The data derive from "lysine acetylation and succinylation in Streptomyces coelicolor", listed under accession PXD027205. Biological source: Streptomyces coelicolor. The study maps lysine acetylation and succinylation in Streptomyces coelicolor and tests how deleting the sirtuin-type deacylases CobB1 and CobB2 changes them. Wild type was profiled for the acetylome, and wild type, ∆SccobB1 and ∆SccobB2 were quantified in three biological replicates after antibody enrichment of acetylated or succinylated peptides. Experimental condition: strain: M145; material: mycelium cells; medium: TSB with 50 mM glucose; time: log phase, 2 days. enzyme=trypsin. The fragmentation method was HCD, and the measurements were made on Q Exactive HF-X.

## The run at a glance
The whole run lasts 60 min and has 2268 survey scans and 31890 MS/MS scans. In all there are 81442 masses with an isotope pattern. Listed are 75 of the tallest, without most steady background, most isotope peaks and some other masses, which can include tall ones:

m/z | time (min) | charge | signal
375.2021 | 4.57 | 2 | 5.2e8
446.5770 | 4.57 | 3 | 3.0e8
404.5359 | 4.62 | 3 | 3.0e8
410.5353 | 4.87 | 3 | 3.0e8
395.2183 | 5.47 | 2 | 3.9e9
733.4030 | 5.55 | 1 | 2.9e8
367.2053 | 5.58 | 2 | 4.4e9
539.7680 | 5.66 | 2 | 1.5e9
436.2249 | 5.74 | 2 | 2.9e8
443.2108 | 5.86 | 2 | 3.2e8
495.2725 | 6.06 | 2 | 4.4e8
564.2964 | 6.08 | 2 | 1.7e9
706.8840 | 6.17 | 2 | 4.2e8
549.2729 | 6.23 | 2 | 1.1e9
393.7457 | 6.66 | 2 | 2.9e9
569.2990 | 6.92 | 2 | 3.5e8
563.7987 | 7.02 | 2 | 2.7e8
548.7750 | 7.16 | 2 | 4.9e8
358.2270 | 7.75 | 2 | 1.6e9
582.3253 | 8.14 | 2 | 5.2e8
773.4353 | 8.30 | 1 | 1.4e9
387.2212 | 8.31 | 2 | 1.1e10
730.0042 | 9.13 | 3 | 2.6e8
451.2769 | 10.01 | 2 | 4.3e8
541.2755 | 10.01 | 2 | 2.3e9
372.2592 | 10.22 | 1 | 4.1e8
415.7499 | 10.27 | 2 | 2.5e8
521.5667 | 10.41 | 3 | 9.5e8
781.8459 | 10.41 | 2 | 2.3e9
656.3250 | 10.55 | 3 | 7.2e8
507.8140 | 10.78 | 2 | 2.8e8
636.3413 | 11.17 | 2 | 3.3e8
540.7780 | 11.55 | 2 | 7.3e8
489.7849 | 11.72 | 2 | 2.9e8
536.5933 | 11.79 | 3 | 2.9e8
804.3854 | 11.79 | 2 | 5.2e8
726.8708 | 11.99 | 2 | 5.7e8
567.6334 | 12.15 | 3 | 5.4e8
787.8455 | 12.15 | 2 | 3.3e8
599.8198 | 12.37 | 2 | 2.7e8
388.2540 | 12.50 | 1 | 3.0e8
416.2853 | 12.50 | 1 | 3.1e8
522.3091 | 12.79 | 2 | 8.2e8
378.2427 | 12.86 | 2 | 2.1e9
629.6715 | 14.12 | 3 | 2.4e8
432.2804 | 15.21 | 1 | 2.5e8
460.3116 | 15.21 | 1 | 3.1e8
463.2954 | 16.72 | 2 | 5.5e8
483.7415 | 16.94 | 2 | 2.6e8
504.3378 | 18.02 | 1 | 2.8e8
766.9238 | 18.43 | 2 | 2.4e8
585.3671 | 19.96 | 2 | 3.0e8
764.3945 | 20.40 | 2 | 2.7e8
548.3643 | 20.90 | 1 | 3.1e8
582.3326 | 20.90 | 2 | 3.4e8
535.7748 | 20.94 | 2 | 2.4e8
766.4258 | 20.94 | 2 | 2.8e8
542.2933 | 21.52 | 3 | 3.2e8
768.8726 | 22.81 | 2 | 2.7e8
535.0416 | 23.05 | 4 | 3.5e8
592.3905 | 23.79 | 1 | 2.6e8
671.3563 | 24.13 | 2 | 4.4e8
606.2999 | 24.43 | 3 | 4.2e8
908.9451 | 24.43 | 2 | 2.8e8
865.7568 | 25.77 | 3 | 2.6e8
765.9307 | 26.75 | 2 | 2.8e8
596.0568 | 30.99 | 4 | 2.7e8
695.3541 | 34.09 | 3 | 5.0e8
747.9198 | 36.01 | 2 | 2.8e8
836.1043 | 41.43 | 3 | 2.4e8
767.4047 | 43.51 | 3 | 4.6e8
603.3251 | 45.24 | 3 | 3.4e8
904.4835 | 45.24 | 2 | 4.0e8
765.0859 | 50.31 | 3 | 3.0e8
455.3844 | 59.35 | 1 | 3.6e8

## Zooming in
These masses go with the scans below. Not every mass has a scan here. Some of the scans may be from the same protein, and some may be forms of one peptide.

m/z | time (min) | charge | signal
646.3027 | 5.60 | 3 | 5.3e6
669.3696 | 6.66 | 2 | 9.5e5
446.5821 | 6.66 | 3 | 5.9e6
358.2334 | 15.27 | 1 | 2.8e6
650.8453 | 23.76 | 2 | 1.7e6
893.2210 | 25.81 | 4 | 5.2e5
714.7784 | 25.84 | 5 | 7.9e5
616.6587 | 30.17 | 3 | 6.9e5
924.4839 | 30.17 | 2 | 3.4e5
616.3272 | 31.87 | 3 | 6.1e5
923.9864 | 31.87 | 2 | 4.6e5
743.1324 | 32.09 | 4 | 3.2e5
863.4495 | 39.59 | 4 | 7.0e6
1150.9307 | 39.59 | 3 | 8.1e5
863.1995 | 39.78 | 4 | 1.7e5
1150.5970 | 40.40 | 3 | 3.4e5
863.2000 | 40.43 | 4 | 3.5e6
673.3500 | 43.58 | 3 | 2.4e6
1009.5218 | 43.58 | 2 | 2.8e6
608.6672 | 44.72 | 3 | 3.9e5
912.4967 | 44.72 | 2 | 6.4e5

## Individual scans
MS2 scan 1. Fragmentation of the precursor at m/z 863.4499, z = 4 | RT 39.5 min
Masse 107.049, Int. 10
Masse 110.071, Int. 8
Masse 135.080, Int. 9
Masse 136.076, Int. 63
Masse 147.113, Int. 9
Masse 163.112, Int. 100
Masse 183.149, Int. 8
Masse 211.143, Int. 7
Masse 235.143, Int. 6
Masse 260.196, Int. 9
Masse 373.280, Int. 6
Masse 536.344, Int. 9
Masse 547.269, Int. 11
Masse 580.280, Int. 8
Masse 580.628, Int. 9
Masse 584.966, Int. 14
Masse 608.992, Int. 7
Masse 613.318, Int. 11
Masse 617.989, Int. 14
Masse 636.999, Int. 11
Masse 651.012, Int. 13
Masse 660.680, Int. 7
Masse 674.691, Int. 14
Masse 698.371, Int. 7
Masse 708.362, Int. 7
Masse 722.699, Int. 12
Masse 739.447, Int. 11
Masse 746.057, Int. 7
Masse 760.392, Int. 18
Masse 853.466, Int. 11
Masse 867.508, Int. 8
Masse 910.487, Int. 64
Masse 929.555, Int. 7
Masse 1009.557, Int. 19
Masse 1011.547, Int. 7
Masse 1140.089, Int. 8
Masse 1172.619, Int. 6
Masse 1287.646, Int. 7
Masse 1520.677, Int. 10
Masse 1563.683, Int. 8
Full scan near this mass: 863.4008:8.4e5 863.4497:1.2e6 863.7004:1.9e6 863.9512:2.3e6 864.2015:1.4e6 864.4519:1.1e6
Sequence: IPGVNVLVHPEC[Carbamidomethyl]K[Carbamyl]HEVVAAADYVGSTEYIIK (confidence 0.75)
Protein: Quinolinate synthase (nadA, Q9F364), if the peptide is right
Peak identities:
910.49,y_8
136.08,Y immonium
1009.56,y_9
760.39,b_21+++
617.99,b_16+++
674.69,b_18+++
584.97,b_15+++
651.01,b_17+++
853.47,y_7
536.34,y_4
260.20,y_2
147.11,y_1
110.07,H immonium
1140.09,b_21++
183.15,a_2
211.14,b_2
698.37,b_19+++
1287.65,y_11
929.56,b_9
1172.62,y_10
373.28,y_3

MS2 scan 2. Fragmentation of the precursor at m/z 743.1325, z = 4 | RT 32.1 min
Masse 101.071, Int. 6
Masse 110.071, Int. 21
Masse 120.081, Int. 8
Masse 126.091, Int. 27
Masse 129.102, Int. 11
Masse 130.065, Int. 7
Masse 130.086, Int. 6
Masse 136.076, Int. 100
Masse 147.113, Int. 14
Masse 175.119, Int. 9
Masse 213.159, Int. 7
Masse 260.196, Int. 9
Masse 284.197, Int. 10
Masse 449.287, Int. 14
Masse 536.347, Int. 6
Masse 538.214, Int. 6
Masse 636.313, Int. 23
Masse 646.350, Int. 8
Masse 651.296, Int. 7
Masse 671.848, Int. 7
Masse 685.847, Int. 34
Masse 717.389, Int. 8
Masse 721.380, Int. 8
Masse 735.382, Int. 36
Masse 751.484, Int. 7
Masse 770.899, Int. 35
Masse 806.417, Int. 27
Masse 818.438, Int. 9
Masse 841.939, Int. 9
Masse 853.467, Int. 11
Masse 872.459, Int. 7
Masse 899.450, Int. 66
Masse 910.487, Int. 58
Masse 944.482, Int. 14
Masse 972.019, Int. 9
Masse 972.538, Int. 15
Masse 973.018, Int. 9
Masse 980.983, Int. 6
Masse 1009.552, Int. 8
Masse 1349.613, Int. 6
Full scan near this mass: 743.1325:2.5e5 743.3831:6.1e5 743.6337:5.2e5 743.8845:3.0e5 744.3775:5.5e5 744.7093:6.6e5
Sequence: VLVHPEC[Carbamidomethyl]K[Acetyl]HEVVAAADYVGSTEYIIK (confidence 0.99)
Protein: Quinolinate synthase (nadA, Q9F364)
Peak identities:
136.08,Y immonium
899.45,b_16++
910.49,y_8
735.38,b_12++
770.90,b_13++
685.85,b_11++
126.09,K(ac)-NH3 immonium
806.42,b_14++
636.31,b_10++
110.07,H immonium
449.29,b_4
147.11,y_1
129.10,y_1-H2O
853.47,y_7
841.94,b_15++
260.20,y_2
1009.55,y_9
213.16,b_2
980.98,b_17++
536.35,y_4
130.09,y_1-NH3

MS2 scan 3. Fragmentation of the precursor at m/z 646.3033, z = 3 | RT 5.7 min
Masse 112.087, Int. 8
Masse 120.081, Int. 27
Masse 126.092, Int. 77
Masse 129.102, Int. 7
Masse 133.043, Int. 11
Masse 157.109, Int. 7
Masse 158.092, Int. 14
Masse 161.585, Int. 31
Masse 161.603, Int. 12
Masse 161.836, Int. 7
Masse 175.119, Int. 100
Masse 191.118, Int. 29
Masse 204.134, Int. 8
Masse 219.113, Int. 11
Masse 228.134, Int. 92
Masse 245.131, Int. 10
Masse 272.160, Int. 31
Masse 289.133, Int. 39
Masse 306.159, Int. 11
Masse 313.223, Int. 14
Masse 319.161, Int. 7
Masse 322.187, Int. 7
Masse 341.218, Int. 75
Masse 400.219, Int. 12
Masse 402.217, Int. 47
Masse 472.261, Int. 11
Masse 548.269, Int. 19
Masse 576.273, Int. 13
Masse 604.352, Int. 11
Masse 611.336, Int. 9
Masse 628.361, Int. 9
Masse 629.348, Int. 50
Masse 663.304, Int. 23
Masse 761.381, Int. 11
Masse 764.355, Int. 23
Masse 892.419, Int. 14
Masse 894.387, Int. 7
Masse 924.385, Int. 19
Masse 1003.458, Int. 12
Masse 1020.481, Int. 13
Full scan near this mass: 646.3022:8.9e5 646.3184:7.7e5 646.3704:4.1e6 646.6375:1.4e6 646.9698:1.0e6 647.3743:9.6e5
Sequence: no peptide assigned

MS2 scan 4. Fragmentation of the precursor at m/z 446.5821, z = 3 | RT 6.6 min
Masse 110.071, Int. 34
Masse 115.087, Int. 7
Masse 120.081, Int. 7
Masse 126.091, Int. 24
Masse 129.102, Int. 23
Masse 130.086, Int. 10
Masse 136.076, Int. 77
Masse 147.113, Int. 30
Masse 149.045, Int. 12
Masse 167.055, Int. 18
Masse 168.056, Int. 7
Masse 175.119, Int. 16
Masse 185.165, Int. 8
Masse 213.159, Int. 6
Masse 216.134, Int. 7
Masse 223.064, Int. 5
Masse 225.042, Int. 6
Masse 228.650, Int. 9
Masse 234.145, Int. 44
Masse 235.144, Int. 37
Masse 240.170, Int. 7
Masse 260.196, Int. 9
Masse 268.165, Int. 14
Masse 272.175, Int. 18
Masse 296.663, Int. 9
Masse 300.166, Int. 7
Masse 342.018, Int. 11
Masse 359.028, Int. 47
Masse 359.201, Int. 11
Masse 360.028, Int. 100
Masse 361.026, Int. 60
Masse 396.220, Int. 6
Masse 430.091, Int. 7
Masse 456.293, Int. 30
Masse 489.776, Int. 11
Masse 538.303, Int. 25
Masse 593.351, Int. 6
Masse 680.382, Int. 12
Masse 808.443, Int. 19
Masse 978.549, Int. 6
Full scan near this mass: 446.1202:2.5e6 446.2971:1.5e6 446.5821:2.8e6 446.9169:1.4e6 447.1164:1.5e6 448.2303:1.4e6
Sequence: VYPK[Acetyl]QSHPALR (confidence 0.99)
Protein: Cell division ATP-binding protein FtsE (ftsE, Q9L1S6)
Peak identities:
136.08,Y immonium
235.14,a_2
110.07,H immonium
456.29,y_4
538.30,y_9++
126.09,K(ac)-NH3 immonium
808.44,y_7
175.12,y_1
680.38,y_6
489.78,y_8++
228.65,y_4++
593.35,y_5
978.55,y_8

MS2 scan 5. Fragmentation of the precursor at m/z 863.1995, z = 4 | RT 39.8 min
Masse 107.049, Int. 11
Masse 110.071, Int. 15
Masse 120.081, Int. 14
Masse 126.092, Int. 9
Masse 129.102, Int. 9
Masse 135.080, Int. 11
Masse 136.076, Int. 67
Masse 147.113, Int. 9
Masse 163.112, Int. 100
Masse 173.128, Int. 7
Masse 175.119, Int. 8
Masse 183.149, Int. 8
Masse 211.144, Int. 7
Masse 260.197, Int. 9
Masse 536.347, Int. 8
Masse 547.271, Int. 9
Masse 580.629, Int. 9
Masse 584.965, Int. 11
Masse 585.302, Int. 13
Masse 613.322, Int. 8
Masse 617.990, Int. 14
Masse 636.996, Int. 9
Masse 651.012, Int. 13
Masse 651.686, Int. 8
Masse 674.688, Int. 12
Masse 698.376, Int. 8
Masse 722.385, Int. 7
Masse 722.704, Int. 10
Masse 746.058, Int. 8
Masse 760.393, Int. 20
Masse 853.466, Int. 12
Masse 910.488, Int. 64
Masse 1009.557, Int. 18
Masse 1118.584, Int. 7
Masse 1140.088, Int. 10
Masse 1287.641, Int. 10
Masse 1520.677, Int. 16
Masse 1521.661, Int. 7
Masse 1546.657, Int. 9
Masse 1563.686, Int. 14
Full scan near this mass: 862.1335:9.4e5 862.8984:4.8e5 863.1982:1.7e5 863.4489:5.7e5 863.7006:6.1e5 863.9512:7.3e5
Relative to scan 2, the neutral mass is about 480.27 Da heavier. Shared peaks include that scan's y_1, y_2, y_4, y_7, y_8 and y_9.
Sequence: IPGVNVLVHPEC[Carbamidomethyl]K[Acetyl]HEVVAAADYVGSTEYIIK (confidence 0.90)
Protein: Quinolinate synthase (nadA, Q9F364)
Peak identities:
136.08,Y immonium
910.49,y_8
1009.56,y_9
110.07,H immonium
853.47,y_7
1287.64,y_11
129.10,y_1-H2O
126.09,K(ac)-NH3 immonium
260.20,y_2
147.11,y_1
183.15,a_2
536.35,y_4
211.14,b_2

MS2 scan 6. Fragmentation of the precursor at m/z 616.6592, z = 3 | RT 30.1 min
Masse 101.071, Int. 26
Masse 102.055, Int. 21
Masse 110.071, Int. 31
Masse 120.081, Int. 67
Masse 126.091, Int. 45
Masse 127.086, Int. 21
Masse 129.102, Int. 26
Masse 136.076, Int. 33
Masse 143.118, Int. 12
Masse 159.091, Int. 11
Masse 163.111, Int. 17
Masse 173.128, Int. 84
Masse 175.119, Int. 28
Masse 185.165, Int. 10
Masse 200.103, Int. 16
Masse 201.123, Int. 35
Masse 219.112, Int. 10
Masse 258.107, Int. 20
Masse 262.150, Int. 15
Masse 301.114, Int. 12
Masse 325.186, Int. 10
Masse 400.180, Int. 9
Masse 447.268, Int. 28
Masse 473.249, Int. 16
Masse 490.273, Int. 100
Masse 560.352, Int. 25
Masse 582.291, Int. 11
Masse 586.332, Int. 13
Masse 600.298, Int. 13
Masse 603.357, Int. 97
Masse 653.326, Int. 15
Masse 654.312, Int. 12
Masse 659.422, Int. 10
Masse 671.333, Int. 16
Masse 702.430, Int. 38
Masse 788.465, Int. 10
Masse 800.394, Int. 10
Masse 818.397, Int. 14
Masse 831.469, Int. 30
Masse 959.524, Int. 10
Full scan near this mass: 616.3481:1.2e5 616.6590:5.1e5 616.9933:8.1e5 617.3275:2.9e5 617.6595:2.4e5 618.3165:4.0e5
Sequence: TVGENVAFAQEVIGK[Carbamyl]SR (confidence 0.90)
Protein: Cell division ATP-binding protein FtsE (ftsE, Q9L1S6)
Peak identities:
490.27,y_4
603.36,y_5
173.13,a_2
120.08,F immonium
702.43,y_6
201.12,b_2
831.47,y_7
175.12,y_1
101.07,Q immonium
102.06,E immonium
258.11,int. QE
473.25,y_4-NH3
200.10,int. AQ
671.33,b_7
262.15,y_2
653.33,b_7-H2O
818.40,b_8
586.33,y_5-NH3
600.30,b_6
654.31,b_7-NH3
301.11,int. GEN
582.29,b_6-H2O
219.11,int. AF
800.39,b_8-H2O
959.52,y_8
400.18,int. VGEN

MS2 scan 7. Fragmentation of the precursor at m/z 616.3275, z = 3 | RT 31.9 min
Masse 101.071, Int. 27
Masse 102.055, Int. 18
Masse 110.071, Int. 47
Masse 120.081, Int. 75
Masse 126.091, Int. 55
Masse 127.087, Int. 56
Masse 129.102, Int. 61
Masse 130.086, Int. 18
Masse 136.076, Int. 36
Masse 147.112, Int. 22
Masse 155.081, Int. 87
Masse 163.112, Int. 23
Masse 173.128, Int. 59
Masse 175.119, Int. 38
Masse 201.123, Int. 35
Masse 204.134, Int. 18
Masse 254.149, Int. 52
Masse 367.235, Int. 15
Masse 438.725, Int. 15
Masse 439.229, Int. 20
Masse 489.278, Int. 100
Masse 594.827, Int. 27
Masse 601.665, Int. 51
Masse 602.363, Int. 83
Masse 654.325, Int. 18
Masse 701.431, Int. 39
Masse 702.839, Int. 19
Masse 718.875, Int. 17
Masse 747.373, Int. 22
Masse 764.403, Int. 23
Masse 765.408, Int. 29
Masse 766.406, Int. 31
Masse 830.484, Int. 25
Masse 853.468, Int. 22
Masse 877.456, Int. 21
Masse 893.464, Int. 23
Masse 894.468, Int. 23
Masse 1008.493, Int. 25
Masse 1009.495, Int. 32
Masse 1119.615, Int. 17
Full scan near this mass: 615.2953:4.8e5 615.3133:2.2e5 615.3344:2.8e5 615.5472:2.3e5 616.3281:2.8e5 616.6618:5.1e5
Compared with scan 6, this peptide measures about 1.00 Da lighter. Shared peaks include that scan's b_2 and y_1. Shifted by that mass: scan 6's y_4 to 489.28, y_5 to 602.36, y_6 to 701.43.
Sequence: TVGENVAFAQEVIGK[Acetyl]SR (confidence 0.90)
Protein: Cell division ATP-binding protein FtsE (ftsE, Q9L1S6)
Peak identities:
489.28,y_4
602.36,y_5
120.08,F immonium
173.13,a_2
126.09,K(ac)-NH3 immonium
701.43,y_6
175.12,y_1
201.12,b_2
101.07,Q immonium
102.06,E immonium

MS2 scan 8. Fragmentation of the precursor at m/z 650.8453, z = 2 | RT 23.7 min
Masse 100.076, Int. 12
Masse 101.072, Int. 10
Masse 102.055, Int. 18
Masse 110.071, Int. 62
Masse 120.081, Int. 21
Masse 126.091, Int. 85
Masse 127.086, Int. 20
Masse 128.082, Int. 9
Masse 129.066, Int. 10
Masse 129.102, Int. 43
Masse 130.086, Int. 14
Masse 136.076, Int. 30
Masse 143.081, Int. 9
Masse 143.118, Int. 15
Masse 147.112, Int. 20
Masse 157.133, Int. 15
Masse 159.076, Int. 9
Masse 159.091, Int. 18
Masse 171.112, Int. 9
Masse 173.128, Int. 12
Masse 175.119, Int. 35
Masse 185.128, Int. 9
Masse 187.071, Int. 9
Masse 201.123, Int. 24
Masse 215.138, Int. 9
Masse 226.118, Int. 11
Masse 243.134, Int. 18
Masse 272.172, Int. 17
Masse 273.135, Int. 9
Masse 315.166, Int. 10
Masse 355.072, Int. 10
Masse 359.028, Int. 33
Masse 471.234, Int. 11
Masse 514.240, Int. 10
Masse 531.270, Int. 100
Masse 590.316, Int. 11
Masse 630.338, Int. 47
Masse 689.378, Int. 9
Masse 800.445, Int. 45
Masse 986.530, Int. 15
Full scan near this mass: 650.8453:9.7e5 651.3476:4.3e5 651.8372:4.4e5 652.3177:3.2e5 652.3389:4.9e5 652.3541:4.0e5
Sequence: LSNWK[Acetyl]VPQMR (confidence 0.99)
Protein: Cell division ATP-binding protein FtsE (ftsE, Q9L1S6)
Peak identities:
531.27,y_4
126.09,K(ac)-NH3 immonium
630.34,y_5
800.45,y_6
175.12,y_1
201.12,b_2
159.09,W immonium
986.53,y_7
143.12,K(ac) immonium
173.13,a_2
471.23,int. NWK[Acetyl]
514.24,y_4-NH3
315.17,b_3
101.07,Q immonium

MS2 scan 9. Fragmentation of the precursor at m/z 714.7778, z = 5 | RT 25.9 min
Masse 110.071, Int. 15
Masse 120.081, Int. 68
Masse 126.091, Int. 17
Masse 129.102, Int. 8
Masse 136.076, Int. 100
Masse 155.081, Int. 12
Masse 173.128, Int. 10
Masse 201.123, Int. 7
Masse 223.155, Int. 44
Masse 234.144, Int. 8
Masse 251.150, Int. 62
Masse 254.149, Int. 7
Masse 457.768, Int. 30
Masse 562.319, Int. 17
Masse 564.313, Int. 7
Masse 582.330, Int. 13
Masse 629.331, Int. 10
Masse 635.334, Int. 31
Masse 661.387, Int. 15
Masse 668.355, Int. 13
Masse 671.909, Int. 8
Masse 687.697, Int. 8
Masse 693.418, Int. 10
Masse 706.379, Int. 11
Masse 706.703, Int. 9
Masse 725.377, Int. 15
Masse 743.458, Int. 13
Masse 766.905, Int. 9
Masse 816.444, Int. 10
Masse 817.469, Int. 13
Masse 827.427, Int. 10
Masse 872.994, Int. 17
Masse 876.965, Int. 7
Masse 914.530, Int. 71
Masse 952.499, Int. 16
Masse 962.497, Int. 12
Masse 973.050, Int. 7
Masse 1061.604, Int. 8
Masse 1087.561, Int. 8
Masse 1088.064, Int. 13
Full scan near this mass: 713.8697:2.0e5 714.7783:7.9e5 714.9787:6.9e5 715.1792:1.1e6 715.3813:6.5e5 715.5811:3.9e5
Sequence: HIPLGTHANK[Acetyl]HGQVVGTNVGGGYATFPGVVGTAVSK (confidence 0.90)
Protein: Flavoprotein oxidoreductase (SCO6039, O69869)
Peak identities:
136.08,Y immonium
914.53,y_10
120.08,F immonium
251.15,b_2
223.16,a_2
635.33,b_18+++
457.77,y_10++
126.09,K(ac)-NH3 immonium
562.32,y_6
952.50,b_18++
725.38,b_22+++
661.39,y_7
110.07,H immonium
817.47,y_9
1088.06,b_22++ iso1
668.36,b_19+++
155.08,int. PG
816.44,b_15++
766.91,b_14++
1087.56,b_22++
129.10,y_1-H2O
234.14,y_2
1061.60,y_11
254.15,int. PGV

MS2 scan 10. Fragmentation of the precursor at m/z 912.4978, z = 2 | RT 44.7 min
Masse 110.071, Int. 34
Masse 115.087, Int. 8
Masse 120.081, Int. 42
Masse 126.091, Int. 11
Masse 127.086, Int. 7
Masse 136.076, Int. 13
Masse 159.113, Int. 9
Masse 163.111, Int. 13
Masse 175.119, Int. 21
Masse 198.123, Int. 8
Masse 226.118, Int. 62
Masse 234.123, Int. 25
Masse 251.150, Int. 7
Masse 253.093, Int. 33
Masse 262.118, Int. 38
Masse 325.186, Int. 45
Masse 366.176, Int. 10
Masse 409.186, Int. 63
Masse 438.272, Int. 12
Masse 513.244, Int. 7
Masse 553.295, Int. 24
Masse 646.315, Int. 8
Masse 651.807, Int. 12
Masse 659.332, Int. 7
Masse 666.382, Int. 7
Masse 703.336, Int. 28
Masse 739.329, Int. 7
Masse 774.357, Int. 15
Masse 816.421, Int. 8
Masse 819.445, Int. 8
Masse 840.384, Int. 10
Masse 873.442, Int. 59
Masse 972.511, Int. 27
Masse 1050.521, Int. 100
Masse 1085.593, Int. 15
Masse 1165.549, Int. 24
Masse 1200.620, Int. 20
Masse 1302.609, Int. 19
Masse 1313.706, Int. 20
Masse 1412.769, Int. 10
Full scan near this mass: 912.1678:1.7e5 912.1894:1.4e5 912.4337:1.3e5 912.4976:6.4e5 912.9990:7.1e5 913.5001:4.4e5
Sequence: SVPQVLDLVGLGGK[Acetyl]EDR (confidence 0.99)
Protein: Cell division ATP-binding protein FtsE (ftsE, Q9L1S6)
Peak identities:
873.44,y_8
325.19,int. VPQ
703.34,y_6
972.51,y_9
553.30,int. PQVLD
175.12,y_1
1313.71,y_12
1200.62,y_11
1085.59,y_10
438.27,int. PQVL
126.09,K(ac)-NH3 immonium
1412.77,y_13
159.11,a_2
816.42,y_7
819.45,y_15++
646.32,y_5
666.38,int. PQVLDL

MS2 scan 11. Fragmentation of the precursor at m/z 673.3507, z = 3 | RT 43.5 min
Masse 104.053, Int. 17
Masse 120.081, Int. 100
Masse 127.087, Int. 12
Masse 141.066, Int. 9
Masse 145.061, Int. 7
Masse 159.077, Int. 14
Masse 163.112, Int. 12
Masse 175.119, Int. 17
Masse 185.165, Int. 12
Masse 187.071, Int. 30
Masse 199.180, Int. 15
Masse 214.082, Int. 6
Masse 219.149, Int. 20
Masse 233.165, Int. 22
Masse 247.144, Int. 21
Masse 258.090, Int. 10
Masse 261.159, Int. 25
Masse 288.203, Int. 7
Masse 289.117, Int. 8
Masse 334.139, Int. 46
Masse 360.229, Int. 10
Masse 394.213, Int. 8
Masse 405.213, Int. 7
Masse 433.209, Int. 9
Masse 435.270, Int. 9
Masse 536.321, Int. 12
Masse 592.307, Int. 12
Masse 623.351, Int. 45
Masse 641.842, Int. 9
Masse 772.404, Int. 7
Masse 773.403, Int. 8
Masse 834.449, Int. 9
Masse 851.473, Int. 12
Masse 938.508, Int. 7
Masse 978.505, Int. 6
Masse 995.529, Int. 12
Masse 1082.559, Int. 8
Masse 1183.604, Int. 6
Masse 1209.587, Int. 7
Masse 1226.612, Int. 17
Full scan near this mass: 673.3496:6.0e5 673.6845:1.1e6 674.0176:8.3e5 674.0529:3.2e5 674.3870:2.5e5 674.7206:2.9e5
Sequence: GEFVFLVGSSGSGK[Carbamyl]STFLR (confidence 0.90)
Protein: Cell division ATP-binding protein FtsE (ftsE, Q9L1S6)
Peak identities:
120.08,F immonium
334.14,b_3
623.35,y_5
187.07,b_2
261.16,int. FL
233.17,int. FL-CO
247.14,int. FV
219.15,int. FV-CO
175.12,y_1
1226.61,y_12
159.08,a_2
536.32,y_4
851.47,y_7
995.53,y_9
360.23,int. VFL
433.21,b_4
834.45,y_7-NH3
435.27,y_3
1082.56,y_10
289.12,int. GSSG
394.21,int. FVF
145.06,int. GS
1209.59,y_12-NH3
405.21,a_4
938.51,y_8
288.20,y_2
978.51,y_9-NH3

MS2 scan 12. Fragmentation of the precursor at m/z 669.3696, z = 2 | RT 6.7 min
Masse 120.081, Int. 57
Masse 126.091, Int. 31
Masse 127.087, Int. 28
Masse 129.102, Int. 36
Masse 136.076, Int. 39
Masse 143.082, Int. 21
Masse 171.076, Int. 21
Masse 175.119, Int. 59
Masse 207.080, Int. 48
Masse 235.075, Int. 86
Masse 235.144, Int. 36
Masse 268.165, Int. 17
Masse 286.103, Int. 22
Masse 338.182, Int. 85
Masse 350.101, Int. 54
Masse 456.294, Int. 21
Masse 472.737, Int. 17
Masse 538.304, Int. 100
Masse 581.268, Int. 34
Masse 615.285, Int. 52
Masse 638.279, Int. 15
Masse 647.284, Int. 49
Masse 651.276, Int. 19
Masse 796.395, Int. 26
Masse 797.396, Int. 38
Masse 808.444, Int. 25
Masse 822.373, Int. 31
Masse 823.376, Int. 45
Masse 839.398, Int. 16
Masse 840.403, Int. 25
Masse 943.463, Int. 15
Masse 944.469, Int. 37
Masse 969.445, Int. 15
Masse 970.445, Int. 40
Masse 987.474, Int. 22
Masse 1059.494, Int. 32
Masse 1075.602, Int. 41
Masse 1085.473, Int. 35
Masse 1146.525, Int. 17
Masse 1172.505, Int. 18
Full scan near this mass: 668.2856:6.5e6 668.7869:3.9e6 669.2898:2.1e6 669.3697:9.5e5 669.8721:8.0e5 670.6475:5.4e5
The same neutral mass as scan 4, at another charge and at about the same time. Shared peaks include scan 4's y_1, y_4, y_7 and y_9++.
Sequence: VYPK[Acetyl]QSHPALR (confidence 0.90)
Protein: Cell division ATP-binding protein FtsE (ftsE, Q9L1S6)
Peak identities:
538.30,y_9++
175.12,y_1
1075.60,y_9
136.08,Y immonium
235.14,a_2
126.09,K(ac)-NH3 immonium
808.44,y_7
456.29,y_4

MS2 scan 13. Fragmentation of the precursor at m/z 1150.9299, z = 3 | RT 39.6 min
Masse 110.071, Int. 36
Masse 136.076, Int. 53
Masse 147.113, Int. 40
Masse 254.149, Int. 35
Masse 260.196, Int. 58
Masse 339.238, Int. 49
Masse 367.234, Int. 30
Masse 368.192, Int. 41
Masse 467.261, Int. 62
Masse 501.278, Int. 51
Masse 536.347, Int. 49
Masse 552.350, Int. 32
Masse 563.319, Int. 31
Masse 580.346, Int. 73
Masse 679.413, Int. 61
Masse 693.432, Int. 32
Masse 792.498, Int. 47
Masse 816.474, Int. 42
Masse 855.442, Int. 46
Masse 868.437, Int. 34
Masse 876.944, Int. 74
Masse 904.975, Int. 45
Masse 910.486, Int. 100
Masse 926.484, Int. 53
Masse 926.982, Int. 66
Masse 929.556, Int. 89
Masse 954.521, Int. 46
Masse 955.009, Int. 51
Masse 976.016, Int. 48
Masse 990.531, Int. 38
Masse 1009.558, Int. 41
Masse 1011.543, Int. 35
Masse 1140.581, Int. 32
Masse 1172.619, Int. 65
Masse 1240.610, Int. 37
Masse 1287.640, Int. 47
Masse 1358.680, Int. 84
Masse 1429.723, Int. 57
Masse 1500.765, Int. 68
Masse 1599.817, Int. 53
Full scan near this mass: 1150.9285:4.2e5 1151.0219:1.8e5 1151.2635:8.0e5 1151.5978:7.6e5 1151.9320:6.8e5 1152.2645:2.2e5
Relative to scan 5, the neutral mass is about 1.00 Da heavier. Recurring here: that scan's y_1, y_2, y_4, y_8, y_9 and y_11.
Sequence: IPGVNVLVHPEC[Carbamidomethyl]K[Carbamyl]HEVVAAADYVGSTEYIIK (confidence 0.80)
Protein: Quinolinate synthase (nadA, Q9F364), if the peptide is right
Peak identities:
910.49,y_8
929.56,b_9
1358.68,y_12
876.94,b_15++
580.35,b_6
1500.77,y_14
926.98,b_16++ iso1
1172.62,y_10
467.26,int. PGVNV
260.20,y_2
1429.72,y_13
926.48,b_16++
136.08,Y immonium
1599.82,y_15
536.35,y_4
339.24,a_4
976.02,b_17++
792.50,b_8
1287.64,y_11
368.19,int. PGVN
1009.56,y_9
147.11,y_1
110.07,H immonium
1011.54,b_18++
254.15,int. PGV
868.44,b_15-NH3++
693.43,b_7
552.35,a_6
563.32,b_6-NH3
367.23,b_4

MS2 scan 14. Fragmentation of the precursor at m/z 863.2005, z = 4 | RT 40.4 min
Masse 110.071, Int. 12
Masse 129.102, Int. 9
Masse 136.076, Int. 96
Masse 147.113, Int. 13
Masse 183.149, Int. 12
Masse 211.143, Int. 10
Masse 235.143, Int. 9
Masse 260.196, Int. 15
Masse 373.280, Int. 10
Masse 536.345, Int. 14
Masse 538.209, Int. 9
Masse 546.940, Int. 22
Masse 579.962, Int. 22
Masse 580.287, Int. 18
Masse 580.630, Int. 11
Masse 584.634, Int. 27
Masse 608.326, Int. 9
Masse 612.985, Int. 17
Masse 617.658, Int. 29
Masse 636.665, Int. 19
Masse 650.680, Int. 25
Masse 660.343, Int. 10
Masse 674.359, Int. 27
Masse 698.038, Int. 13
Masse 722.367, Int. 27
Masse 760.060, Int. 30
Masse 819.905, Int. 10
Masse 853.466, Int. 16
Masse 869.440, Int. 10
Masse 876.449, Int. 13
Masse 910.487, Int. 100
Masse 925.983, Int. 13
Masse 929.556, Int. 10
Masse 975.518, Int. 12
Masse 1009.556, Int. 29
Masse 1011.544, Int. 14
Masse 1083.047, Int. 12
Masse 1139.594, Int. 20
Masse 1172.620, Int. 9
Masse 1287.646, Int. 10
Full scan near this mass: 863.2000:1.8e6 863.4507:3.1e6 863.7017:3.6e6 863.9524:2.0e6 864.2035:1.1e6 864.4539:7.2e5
The same precursor as scan 5. The peaks in common include scan 5's b_2, y_1, y_2, y_4, y_7, y_8, y_9 and y_11.
Sequence: IPGVNVLVHPEC[Carbamidomethyl]K[Acetyl]HEVVAAADYVGSTEYIIK (confidence 0.99)
Protein: Quinolinate synthase (nadA, Q9F364)
Peak identities:
910.49,y_8
136.08,Y immonium
760.06,b_21+++
617.66,b_16+++
1009.56,y_9
584.63,b_15+++
674.36,b_18+++
650.68,b_17+++
1139.59,b_21++
853.47,y_7
260.20,y_2
536.35,y_4
147.11,y_1
925.98,b_16++
876.45,b_15++
698.04,b_19+++
110.07,H immonium
975.52,b_17++
183.15,a_2
373.28,y_3
1287.65,y_11
929.56,b_9
211.14,b_2
1172.62,y_10
129.10,y_1-H2O

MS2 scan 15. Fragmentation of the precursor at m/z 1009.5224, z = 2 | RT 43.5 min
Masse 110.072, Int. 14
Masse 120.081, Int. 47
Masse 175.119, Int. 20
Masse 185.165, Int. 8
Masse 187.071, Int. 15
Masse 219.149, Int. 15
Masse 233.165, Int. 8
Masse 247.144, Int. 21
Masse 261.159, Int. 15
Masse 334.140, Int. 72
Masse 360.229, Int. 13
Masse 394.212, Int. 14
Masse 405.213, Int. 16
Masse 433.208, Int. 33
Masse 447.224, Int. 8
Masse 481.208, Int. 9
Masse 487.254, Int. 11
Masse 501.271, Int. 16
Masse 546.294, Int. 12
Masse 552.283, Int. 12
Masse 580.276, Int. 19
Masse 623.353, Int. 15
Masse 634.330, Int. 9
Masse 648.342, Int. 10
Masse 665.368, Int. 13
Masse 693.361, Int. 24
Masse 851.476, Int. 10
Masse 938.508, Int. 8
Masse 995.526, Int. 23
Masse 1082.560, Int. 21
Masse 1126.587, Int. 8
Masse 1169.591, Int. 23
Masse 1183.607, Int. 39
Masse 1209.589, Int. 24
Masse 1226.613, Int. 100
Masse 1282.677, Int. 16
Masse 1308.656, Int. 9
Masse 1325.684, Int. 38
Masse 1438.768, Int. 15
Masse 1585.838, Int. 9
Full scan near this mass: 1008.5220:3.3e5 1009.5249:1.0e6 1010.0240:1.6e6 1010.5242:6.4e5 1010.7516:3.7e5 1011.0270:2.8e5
The same neutral mass as scan 11, in a different charge state and at about the same time. Shared peaks include scan 11's b_4, y_1, y_5, y_7, y_8, y_9, y_10 and y_12.
Sequence: GEFVFLVGSSGSGK[Carbamyl]STFLR (confidence 0.90)
Protein: Cell division ATP-binding protein FtsE (ftsE, Q9L1S6)
Peak identities:
1226.61,y_12
334.14,b_3
120.08,F immonium
1325.68,y_13
433.21,b_4
693.36,b_6
1209.59,y_12-NH3
1169.59,y_11
995.53,y_9
247.14,int. FV
1082.56,y_10
175.12,y_1
580.28,b_5
405.21,a_4
623.35,y_5
261.16,int. FL
219.15,int. FV-CO
1438.77,y_14
187.07,b_2
394.21,int. FVF
360.23,int. VFL
665.37,a_6
552.28,a_5
851.48,y_7
1308.66,y_13-NH3
1585.84,y_15
938.51,y_8
233.17,int. FL-CO

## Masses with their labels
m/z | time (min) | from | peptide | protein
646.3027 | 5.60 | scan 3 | unassigned | -
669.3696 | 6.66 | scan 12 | VYPK[Acetyl]QSHPALR | ftsE
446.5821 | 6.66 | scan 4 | VYPK[Acetyl]QSHPALR | ftsE
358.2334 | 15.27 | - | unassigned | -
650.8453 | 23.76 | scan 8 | LSNWK[Acetyl]VPQMR | ftsE
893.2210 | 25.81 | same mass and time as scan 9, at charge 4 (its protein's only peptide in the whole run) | HIPLGTHANK[Acetyl]HGQVVGTNVGGGYATFPGVVGTAVSK | Flavoprotein oxidoreductase (O69869) (rests on one peptide)
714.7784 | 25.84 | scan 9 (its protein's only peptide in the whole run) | HIPLGTHANK[Acetyl]HGQVVGTNVGGGYATFPGVVGTAVSK | Flavoprotein oxidoreductase (O69869) (rests on one peptide)
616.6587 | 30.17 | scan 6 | TVGENVAFAQEVIGK[Carbamyl]SR | ftsE
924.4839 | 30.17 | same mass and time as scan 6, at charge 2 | TVGENVAFAQEVIGK[Carbamyl]SR | ftsE
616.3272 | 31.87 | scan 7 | TVGENVAFAQEVIGK[Acetyl]SR | ftsE
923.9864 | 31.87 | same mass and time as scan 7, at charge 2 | TVGENVAFAQEVIGK[Acetyl]SR | ftsE
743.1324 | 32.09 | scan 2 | VLVHPEC[Carbamidomethyl]K[Acetyl]HEVVAAADYVGSTEYIIK | nadA
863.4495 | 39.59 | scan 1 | IPGVNVLVHPEC[Carbamidomethyl]K[Carbamyl]HEVVAAADYVGSTEYIIK (uncertain) | nadA, if the peptide is right
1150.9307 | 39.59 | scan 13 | IPGVNVLVHPEC[Carbamidomethyl]K[Carbamyl]HEVVAAADYVGSTEYIIK (uncertain) | nadA, if the peptide is right
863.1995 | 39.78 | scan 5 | IPGVNVLVHPEC[Carbamidomethyl]K[Acetyl]HEVVAAADYVGSTEYIIK | nadA
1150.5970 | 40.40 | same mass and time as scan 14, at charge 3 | IPGVNVLVHPEC[Carbamidomethyl]K[Acetyl]HEVVAAADYVGSTEYIIK | nadA
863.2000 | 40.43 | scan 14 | IPGVNVLVHPEC[Carbamidomethyl]K[Acetyl]HEVVAAADYVGSTEYIIK | nadA
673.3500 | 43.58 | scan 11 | GEFVFLVGSSGSGK[Carbamyl]STFLR | ftsE
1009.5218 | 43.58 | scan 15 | GEFVFLVGSSGSGK[Carbamyl]STFLR | ftsE
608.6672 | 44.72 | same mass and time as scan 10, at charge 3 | SVPQVLDLVGLGGK[Acetyl]EDR | ftsE
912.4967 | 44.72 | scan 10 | SVPQVLDLVGLGGK[Acetyl]EDR | ftsE

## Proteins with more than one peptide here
- Scans 2, 5 and 14: 2 peptides of Quinolinate synthase (nadA, Q9F364). These scans cover residues 272-302 of its 394 residues. Scans 1 and 13 may belong here too.
- Scans 4, 6, 7, 8, 10, 11, 12 and 15: 5 peptides of Cell division ATP-binding protein FtsE (ftsE, Q9L1S6). These scans cover residues 10-20, 29-47, 70-79, 96-112 and 118-134 of its 229 residues.